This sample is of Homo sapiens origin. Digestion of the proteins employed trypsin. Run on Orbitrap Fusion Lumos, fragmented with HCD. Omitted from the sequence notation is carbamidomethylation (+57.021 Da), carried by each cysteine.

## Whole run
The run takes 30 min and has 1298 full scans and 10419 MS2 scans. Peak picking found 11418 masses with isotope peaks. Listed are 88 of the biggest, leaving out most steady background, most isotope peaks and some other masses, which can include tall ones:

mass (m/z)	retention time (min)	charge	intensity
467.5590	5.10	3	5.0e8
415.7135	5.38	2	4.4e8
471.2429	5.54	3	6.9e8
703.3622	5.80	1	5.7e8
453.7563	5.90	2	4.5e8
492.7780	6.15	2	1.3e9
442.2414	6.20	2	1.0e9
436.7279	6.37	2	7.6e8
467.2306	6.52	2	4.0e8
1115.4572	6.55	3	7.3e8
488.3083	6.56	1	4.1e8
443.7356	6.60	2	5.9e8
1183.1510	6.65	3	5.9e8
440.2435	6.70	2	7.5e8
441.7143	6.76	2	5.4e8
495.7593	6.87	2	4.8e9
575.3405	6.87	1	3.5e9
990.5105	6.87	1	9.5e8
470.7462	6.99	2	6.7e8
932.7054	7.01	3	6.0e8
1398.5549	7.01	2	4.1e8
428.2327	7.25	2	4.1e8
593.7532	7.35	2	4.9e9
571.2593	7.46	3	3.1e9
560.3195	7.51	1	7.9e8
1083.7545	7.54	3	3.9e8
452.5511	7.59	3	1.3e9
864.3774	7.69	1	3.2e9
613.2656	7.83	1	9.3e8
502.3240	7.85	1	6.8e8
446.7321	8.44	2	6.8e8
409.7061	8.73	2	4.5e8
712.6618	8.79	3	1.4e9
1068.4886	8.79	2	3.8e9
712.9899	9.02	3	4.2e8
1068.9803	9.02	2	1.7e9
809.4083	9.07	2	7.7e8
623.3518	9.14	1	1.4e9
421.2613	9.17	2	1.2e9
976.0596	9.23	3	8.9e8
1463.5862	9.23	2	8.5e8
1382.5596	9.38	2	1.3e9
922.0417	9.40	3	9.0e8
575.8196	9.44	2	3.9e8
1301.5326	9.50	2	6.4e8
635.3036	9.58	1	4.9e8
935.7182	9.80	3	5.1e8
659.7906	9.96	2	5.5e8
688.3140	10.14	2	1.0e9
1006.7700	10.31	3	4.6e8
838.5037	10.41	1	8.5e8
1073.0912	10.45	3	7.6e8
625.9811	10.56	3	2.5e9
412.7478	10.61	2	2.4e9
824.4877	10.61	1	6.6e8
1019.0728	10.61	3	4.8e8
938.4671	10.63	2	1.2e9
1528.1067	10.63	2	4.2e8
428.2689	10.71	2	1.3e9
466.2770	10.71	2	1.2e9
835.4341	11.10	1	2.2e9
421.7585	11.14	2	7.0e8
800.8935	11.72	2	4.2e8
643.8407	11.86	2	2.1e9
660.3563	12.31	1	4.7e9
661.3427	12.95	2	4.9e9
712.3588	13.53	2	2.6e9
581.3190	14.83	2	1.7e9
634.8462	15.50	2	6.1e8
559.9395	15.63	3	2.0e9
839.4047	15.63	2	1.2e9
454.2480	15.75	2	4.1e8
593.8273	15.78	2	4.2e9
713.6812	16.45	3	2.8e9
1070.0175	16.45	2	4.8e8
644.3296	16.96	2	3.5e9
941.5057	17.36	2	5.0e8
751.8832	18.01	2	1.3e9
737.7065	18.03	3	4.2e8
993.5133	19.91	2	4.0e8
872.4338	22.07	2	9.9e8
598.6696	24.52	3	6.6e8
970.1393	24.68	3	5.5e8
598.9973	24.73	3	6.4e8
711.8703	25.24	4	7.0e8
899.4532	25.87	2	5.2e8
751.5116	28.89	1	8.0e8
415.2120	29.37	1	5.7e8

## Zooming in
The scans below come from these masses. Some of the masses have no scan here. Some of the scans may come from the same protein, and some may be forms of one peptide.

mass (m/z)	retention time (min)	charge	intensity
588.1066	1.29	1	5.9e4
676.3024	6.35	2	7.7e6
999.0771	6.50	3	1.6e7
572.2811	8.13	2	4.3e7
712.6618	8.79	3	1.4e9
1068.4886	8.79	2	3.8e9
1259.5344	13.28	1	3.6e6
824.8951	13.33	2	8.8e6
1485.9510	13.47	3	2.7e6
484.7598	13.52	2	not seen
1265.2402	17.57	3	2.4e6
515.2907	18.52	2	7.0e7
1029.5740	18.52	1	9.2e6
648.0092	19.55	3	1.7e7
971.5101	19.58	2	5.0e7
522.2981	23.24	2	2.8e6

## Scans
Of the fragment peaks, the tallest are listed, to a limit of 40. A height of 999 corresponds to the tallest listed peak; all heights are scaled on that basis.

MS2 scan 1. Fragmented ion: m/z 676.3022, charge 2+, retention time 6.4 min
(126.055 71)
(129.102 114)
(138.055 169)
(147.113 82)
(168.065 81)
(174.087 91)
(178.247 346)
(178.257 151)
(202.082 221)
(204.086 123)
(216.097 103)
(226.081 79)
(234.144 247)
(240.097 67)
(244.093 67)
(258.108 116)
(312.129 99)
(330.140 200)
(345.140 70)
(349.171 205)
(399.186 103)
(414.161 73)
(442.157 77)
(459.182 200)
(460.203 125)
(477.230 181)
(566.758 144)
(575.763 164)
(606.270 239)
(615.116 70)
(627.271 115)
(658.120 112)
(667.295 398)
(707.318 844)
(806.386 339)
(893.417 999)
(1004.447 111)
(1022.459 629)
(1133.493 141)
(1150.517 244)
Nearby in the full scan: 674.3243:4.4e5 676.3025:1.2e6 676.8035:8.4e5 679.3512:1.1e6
Leading candidate: NSQESVTEQDSK
Estimated confidence: secure
From: Immunoglobulin kappa light chain (P0DOX7) (or a close relative)
Fragment ions: 147.113 (y1); 234.144 (y2); 349.171 (y3); 477.230 (y4); 606.270 (y5); 707.318 (y6); 806.386 (y7); 893.417 (y8); 1022.459 (y9); 1150.517 (y10); 575.763 (y10(2+)); 202.082 (b2); 330.140 (b3); 459.182 (b4); 129.102 (y1-18); 460.203 (y4-17); 1004.447 (y9-18); 1133.493 (y10-17); 566.758 (y10-18(2+)); 312.129 (b3-18); 442.157 (b4-17); 627.271 (b6-18); 174.087 (a2); 667.295 (p-18(2+)); 216.097 (internal SQ); 240.097 (internal QE-18); 244.093 (internal QD); 258.108 (internal QE); 345.140 (internal SQE)

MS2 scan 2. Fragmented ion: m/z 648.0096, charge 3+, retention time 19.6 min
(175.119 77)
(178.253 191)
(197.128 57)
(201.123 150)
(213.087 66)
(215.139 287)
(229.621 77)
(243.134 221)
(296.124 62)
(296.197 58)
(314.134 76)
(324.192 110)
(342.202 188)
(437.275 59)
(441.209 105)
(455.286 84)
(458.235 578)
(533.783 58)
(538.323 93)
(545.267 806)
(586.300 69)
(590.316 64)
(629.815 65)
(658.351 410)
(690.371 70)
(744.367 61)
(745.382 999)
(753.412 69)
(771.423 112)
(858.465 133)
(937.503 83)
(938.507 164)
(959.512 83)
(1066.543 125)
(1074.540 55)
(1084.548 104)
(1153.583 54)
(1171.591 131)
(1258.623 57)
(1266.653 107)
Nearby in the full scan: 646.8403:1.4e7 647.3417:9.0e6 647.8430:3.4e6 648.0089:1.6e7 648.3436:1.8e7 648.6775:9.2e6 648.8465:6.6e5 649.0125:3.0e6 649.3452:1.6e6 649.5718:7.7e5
Leading candidate: EIVMTQSPPTLSLSPGER
Estimated confidence: probable
From: Probable non-functional immunoglobulin kappa variable 3-7 (IGKV3-7, A0A075B6H7)
Fragment ions: 175.119 (y1); 458.235 (y4); 229.621 (y4(2+)); 545.267 (y5); 658.351 (y6); 745.382 (y7); 858.465 (y8); 959.512 (y9); 243.134 (b2); 342.202 (b3); 441.209 (y4-17); 324.192 (b3-18); 215.139 (a2); 201.123 (internal LS)

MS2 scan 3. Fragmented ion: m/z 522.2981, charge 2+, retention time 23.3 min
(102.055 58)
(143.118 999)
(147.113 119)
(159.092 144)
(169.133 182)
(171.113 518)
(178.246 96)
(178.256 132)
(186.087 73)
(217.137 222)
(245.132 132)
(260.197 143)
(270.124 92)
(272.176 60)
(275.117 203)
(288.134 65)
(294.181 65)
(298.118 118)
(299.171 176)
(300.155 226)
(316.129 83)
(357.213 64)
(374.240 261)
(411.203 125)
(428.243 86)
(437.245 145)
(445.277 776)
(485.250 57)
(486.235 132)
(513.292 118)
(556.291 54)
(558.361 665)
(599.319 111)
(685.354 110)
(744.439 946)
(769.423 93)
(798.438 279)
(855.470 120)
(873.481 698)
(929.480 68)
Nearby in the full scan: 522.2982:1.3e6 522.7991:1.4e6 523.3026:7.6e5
Leading candidate: no reliable match

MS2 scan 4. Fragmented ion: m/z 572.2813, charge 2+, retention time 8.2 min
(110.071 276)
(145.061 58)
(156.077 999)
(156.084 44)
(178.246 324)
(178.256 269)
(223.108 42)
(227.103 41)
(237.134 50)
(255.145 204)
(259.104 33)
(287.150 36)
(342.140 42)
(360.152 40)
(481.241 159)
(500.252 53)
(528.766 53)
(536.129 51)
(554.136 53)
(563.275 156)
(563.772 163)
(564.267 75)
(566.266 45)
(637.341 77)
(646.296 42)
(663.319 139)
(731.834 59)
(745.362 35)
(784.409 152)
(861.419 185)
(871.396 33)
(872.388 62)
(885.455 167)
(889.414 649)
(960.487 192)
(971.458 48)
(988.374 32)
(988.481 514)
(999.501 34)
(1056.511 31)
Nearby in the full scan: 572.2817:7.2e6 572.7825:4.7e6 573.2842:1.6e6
Leading candidate: SGNTFRPEVH
Estimated confidence: secure
From: Immunoglobulin alpha-2 heavy chain (P0DOX2) (or a close relative)
Fragment ions: 156.077 (y1); 255.145 (y2); 481.241 (y4); 637.341 (y5); 784.409 (y6); 885.455 (y7); 999.501 (y8); 500.252 (y8(2+)); 1056.511 (y9); 528.766 (y9(2+)); 145.061 (b2); 259.104 (b3); 360.152 (b4); 663.319 (b6); 889.414 (b8); 988.481 (b9); 237.134 (y2-18); 342.140 (b4-18); 646.296 (b6-17); 871.396 (b8-18); 872.388 (b8-17); 971.458 (b9-17); 861.419 (a8); 960.487 (a9); 563.275 (p-18(2+)); 563.772 (p-17(2+)); 227.103 (internal PE); 110.071 (imm(H))

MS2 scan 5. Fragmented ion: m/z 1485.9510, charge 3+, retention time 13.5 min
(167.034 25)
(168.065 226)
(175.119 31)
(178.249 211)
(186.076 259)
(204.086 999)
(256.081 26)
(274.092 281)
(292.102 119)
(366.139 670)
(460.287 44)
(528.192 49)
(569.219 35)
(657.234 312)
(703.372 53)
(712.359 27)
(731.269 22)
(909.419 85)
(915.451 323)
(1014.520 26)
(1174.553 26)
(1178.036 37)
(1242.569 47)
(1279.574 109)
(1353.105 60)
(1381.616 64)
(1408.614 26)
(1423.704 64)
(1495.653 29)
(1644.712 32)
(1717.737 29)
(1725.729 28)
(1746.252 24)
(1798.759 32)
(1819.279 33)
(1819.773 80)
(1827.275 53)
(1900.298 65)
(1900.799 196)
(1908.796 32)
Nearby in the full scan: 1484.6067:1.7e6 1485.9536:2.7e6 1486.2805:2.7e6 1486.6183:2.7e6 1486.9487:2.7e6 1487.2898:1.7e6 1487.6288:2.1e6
Leading candidate: GLTFQQN[+2100.7615]ASSM[+15.9949]CVPDQDTAIR
Estimated confidence: probable
From: Immunoglobulin heavy constant mu (IGHM, P01871) (or a close relative)
Fragment ions: 175.119 (y1); 460.287 (y4); 703.372 (y6); 915.451 (y8); 1014.520 (y9); 1174.553 (y10); 1408.614 (y12); 1495.653 (y13); 168.065 (HexNAc-2H2O); 186.076 (HexNAc-H2O); 204.086 (HexNAc); 274.092 (NeuAc-H2O); 292.102 (NeuAc); 366.139 (HexHexNAc); 528.192 (Hex2HexNAc); 657.234 (HexHexNAcNeuAc); 1178.036 (Y0(2+)); 1279.574 (Y1(2+))

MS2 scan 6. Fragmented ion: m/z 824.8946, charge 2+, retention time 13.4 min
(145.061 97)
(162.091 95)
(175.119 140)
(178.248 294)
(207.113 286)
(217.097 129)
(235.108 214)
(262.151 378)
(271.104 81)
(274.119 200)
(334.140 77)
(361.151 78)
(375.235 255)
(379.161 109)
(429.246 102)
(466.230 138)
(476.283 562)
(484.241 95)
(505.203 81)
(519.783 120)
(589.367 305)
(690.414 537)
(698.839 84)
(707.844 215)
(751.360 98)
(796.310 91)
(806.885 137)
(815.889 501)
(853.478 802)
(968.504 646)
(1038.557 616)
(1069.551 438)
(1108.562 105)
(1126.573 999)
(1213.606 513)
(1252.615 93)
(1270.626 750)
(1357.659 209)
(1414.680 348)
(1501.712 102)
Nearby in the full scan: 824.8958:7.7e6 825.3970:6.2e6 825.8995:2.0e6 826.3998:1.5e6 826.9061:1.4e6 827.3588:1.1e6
Leading candidate: FSGSSSGAERYLTISS
Estimated confidence: favoured
Other possibilities: FSGSSGSAERYLTISS [outside chance]
These differ by one swap of neighbours.
From: Immunoglobulin lambda variable 4-69 (IGLV4-69, A0A075B6H9), if the peptide is right
Fragment ions (top candidate): 968.504 (y8); 1270.626 (y12); 1357.659 (y13); 1414.680 (y14); 707.844 (y14(2+)); 1501.712 (y15); 751.360 (y15(2+)); 235.108 (b2); 379.161 (b4); 1252.615 (y12-18); 698.839 (y14-18(2+)); 217.097 (b2-18); 274.119 (b3-18); 361.151 (b4-18); 207.113 (a2); 815.889 (p-18(2+))

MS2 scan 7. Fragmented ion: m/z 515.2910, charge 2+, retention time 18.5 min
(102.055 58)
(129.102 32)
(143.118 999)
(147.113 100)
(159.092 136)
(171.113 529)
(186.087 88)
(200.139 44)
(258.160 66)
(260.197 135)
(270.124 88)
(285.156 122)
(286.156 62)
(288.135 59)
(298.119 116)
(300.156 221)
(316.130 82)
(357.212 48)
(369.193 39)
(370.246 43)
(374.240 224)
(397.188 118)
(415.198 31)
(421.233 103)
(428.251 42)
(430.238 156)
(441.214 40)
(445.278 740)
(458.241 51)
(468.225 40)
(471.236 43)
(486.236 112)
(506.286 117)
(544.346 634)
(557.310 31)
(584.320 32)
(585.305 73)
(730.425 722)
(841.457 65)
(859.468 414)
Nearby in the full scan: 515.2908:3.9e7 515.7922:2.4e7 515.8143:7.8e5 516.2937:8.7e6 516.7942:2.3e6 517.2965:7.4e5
Leading candidate: GLEWVANIK
Estimated confidence: secure
From: Immunoglobulin heavy variable 3-7 (IGHV3-7, P01780)
Fragment ions: 147.113 (y1); 260.197 (y2); 374.240 (y3); 445.278 (y4); 544.346 (y5); 730.425 (y6); 859.468 (y7); 430.238 (y7(2+)); 171.113 (b2); 300.156 (b3); 486.236 (b4); 585.305 (b5); 129.102 (y1-18); 357.212 (y3-17); 428.251 (y4-17); 841.457 (y7-18); 421.233 (y7-18(2+)); 468.225 (b4-18); 143.118 (a2); 458.241 (a4); 557.310 (a5); 506.286 (p-18(2+)); 186.087 (internal AN); 258.160 (internal WV-28); 285.156 (internal VAN); 286.156 (internal WV); 288.135 (internal EW-28); 298.119 (internal EW-18); 316.130 (internal EW); 397.188 (internal EWV-18); 415.198 (internal EWV); 471.236 (internal WVAN); 102.055 (imm(E)); 159.092 (imm(W))

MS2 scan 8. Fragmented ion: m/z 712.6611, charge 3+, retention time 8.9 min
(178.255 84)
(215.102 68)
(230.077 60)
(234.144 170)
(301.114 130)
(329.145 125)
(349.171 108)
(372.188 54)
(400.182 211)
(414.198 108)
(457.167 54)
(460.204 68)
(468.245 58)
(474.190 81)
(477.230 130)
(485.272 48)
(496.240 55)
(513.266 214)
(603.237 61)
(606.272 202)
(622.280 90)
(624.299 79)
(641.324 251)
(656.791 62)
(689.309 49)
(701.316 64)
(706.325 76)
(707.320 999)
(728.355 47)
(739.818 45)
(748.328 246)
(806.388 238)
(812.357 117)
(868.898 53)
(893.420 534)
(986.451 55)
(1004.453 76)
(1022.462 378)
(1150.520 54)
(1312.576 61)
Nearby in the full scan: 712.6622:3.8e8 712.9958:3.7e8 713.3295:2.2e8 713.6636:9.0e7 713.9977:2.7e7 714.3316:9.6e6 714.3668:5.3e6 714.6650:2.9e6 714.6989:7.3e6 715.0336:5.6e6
Against scan 1, the neutral mass is about 784.37 Da heavier. Shared peaks include that scan's y3, y4, y5, y6, y7, y8, y9 and y10. Shifted by that mass: scan 1's b2 to 986.451 (b10 here).
Leading candidate: VDNALQSGNSQESVTEQDSK
Estimated confidence: secure
From: Immunoglobulin kappa light chain (P0DOX7) (or a close relative)
Fragment ions: 234.144 (y2); 349.171 (y3); 477.230 (y4); 606.272 (y5); 707.320 (y6); 806.388 (y7); 893.420 (y8); 1022.462 (y9); 1150.520 (y10); 748.328 (y14(2+)); 812.357 (y15(2+)); 868.898 (y16(2+)); 215.102 (b2); 329.145 (b3); 400.182 (b4); 513.266 (b5); 641.324 (b6); 728.355 (b7); 986.451 (b10); 460.204 (y4-17); 689.309 (y6-18); 1004.453 (y9-18); 739.818 (y14-17(2+)); 496.240 (b5-17); 624.299 (b6-17); 1312.576 (b13-18); 372.188 (a4); 485.272 (a5); 230.077 (internal DN); 301.114 (internal DNA); 414.198 (internal DNAL)

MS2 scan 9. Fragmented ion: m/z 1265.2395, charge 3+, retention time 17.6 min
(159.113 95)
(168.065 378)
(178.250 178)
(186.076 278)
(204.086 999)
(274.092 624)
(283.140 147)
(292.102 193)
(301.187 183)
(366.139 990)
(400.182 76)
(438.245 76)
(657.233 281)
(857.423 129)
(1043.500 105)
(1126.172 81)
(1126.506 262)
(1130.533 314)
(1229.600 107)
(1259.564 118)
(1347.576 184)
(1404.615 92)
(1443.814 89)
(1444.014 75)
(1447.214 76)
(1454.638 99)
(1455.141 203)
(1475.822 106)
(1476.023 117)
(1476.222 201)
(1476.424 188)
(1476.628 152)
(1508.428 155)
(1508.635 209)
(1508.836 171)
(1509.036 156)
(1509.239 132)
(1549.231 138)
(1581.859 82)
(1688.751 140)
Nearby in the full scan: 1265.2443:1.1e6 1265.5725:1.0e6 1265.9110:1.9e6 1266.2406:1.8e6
Leading candidate: no reliable match

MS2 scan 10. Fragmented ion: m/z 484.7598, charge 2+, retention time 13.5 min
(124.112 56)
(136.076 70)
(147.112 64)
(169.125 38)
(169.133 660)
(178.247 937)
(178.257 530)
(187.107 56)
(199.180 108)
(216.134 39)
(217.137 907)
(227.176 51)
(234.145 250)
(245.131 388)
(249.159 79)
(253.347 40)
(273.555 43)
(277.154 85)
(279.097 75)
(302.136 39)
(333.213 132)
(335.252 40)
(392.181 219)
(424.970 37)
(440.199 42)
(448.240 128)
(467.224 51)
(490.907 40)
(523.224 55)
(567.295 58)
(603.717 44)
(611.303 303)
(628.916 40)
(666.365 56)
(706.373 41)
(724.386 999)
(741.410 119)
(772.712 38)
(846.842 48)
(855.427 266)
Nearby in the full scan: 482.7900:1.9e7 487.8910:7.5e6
Leading candidate: LMIYDVSK
Estimated confidence: secure
From: Immunoglobulin lambda variable 2-11 (IGLV2-11, P01706)
Fragment ions: 147.112 (y1); 234.145 (y2); 333.213 (y3); 448.240 (y4); 611.303 (y5); 724.386 (y6); 855.427 (y7); 245.131 (b2); 216.134 (y2-18); 706.373 (y6-18); 217.137 (a2); 187.107 (internal VS); 249.159 (internal IY-28); 277.154 (internal IY); 279.097 (internal YD); 302.136 (internal DVS); 392.181 (internal IYD); 523.224 (internal MIYD); 136.076 (imm(Y))

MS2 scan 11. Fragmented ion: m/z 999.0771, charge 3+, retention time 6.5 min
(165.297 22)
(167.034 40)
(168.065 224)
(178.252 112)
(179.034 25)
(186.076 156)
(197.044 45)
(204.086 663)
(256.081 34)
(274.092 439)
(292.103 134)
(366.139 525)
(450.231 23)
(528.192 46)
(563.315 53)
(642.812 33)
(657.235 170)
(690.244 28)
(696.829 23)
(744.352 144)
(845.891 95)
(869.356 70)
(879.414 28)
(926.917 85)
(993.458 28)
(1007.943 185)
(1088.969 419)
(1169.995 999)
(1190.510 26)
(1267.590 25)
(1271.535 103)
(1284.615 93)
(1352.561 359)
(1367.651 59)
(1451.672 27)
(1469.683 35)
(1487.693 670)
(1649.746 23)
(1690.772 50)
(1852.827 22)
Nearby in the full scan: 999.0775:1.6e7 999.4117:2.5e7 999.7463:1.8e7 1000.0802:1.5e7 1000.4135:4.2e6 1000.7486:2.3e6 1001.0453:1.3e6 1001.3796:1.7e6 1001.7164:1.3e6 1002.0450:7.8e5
Leading candidate: YKN[+1710.5977]NSDISSTR
Estimated confidence: probable
From: Immunoglobulin heavy constant mu (IGHM, P01871)
Fragment ions: 450.231 (y4); 563.315 (y5); 879.414 (y8); 993.458 (y9); 168.065 (HexNAc-2H2O); 186.076 (HexNAc-H2O); 204.086 (HexNAc); 274.092 (NeuAc-H2O); 292.103 (NeuAc); 366.139 (HexHexNAc); 528.192 (Hex2HexNAc); 642.812 (Y0(2+)); 657.235 (HexHexNAcNeuAc); 744.352 (Y1(2+)); 845.891 (Y2(2+)); 926.917 (Y3(2+)); 1007.943 (Y4(2+)); 1088.969 (Y5(2+)); 1284.615 (Y0); 1487.693 (Y1); 1690.772 (Y2); 1852.827 (Y3)

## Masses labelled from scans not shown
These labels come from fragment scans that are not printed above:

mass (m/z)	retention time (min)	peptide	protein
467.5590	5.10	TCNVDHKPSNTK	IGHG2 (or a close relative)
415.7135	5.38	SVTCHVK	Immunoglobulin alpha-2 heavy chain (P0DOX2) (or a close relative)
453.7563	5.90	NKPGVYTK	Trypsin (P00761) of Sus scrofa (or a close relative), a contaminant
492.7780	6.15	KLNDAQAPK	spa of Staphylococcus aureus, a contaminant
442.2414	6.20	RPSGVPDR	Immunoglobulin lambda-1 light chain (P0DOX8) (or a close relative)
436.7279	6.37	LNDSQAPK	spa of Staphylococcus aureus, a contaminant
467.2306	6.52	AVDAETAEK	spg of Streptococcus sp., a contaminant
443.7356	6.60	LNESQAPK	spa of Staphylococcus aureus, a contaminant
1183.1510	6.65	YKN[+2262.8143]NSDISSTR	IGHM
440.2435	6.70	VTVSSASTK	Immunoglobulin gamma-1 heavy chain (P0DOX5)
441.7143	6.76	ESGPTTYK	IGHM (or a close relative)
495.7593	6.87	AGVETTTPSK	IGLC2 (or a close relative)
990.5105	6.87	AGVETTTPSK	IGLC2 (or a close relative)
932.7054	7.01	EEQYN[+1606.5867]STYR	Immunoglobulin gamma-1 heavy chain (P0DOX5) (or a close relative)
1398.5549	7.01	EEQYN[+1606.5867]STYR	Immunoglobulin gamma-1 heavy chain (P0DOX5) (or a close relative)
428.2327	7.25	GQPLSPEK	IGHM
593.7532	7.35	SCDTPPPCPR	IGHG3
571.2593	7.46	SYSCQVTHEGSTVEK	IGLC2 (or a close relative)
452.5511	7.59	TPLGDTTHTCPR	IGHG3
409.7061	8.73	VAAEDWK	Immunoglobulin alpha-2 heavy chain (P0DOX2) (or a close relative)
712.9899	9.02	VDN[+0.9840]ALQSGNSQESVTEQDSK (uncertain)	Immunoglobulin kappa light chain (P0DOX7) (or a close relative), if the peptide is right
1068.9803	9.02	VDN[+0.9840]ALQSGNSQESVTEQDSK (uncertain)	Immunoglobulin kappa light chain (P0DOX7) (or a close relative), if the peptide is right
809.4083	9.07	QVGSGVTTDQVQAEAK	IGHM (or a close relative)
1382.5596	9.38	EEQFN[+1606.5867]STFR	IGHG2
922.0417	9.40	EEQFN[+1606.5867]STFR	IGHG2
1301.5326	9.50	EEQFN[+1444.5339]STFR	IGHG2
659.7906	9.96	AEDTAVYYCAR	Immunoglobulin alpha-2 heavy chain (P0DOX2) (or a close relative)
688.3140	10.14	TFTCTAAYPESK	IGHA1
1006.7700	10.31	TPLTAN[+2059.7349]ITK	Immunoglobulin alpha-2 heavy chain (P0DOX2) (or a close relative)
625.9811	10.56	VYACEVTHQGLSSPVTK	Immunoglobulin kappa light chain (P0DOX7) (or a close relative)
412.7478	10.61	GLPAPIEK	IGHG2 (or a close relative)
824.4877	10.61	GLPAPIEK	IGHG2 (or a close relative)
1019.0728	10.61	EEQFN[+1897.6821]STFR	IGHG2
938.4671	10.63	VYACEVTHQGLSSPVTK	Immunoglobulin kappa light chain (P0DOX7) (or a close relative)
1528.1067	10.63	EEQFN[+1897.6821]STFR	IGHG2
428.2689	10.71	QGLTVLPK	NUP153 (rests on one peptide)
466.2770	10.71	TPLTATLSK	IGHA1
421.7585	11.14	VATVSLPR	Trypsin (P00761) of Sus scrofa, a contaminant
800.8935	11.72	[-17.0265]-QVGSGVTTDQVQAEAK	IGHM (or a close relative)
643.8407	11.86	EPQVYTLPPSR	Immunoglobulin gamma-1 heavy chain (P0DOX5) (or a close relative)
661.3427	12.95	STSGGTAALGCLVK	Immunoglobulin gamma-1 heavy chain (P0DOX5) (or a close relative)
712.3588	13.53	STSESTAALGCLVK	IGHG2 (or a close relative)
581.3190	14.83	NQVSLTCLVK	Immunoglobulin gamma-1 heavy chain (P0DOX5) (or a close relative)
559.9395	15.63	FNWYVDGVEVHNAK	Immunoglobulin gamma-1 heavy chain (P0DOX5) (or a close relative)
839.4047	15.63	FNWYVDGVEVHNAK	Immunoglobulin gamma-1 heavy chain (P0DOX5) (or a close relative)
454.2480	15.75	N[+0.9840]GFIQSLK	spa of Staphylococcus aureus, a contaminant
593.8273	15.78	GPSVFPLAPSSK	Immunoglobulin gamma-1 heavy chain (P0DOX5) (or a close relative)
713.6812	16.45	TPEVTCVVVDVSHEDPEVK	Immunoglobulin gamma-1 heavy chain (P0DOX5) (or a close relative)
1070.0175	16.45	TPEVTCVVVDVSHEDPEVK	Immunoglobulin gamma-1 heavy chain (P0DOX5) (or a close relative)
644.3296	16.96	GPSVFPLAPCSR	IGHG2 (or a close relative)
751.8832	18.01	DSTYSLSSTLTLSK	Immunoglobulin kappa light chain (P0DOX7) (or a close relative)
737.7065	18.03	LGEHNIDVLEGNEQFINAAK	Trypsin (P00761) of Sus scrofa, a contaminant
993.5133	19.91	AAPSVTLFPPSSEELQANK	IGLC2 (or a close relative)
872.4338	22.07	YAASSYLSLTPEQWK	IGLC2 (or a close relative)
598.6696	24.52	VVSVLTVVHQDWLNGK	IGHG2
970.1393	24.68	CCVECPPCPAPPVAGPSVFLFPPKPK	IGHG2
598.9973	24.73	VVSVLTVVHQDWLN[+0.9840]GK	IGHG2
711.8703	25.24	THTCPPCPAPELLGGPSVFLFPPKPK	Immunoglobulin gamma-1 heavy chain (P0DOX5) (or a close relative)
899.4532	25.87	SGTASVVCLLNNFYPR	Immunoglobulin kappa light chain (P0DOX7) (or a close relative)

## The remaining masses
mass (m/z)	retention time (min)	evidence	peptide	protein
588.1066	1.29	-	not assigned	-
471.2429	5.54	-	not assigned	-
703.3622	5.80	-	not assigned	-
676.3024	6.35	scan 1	NSQESVTEQDSK	Immunoglobulin kappa light chain (P0DOX7) (or a close relative)
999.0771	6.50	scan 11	YKN[+1710.5977]NSDISSTR	IGHM
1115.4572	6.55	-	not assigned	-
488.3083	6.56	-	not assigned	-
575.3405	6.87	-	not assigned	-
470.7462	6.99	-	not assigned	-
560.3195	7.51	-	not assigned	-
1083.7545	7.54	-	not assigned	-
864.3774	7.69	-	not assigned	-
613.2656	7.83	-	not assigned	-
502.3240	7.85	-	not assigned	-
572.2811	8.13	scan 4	SGNTFRPEVH	Immunoglobulin alpha-2 heavy chain (P0DOX2) (or a close relative)
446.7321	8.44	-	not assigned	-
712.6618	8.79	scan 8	VDNALQSGNSQESVTEQDSK	Immunoglobulin kappa light chain (P0DOX7) (or a close relative)
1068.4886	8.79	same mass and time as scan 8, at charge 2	VDNALQSGNSQESVTEQDSK	Immunoglobulin kappa light chain (P0DOX7) (or a close relative)
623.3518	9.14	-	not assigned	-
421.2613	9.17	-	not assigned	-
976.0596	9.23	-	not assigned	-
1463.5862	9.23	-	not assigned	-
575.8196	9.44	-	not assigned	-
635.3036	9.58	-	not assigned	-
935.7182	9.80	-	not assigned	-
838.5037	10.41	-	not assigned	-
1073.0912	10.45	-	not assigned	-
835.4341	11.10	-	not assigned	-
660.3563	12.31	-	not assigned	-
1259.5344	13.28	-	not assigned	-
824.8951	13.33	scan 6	FSGSSSGAERYLTISS (uncertain)	IGLV4-69, if the peptide is right
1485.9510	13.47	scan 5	GLTFQQN[+2100.7615]ASSM[+15.9949]CVPDQDTAIR	IGHM (or a close relative)
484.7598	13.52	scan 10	LMIYDVSK	IGLV2-11
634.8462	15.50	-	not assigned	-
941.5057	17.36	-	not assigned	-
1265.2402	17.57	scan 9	not assigned	-
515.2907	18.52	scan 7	GLEWVANIK	IGHV3-7
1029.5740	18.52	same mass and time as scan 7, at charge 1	GLEWVANIK	IGHV3-7
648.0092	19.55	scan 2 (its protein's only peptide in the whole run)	EIVMTQSPPTLSLSPGER	IGKV3-7 (rests on one peptide)
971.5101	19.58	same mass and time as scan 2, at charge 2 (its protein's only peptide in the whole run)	EIVMTQSPPTLSLSPGER	IGKV3-7 (rests on one peptide)
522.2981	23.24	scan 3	not assigned	-
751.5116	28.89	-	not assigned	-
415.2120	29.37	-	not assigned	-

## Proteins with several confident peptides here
- Scans 1 and 8: 2 peptides of Immunoglobulin kappa light chain (P0DOX7). These scans cover residues 150-169 of its 214 residues. Each could also come from a close relative.
- Scans 5 and 11: 2 peptides of Immunoglobulin heavy constant mu (IGHM, P01871). These scans cover residues 44-54 and 203-223 of its 474 residues. 1 of the peptides could also come from a close relative.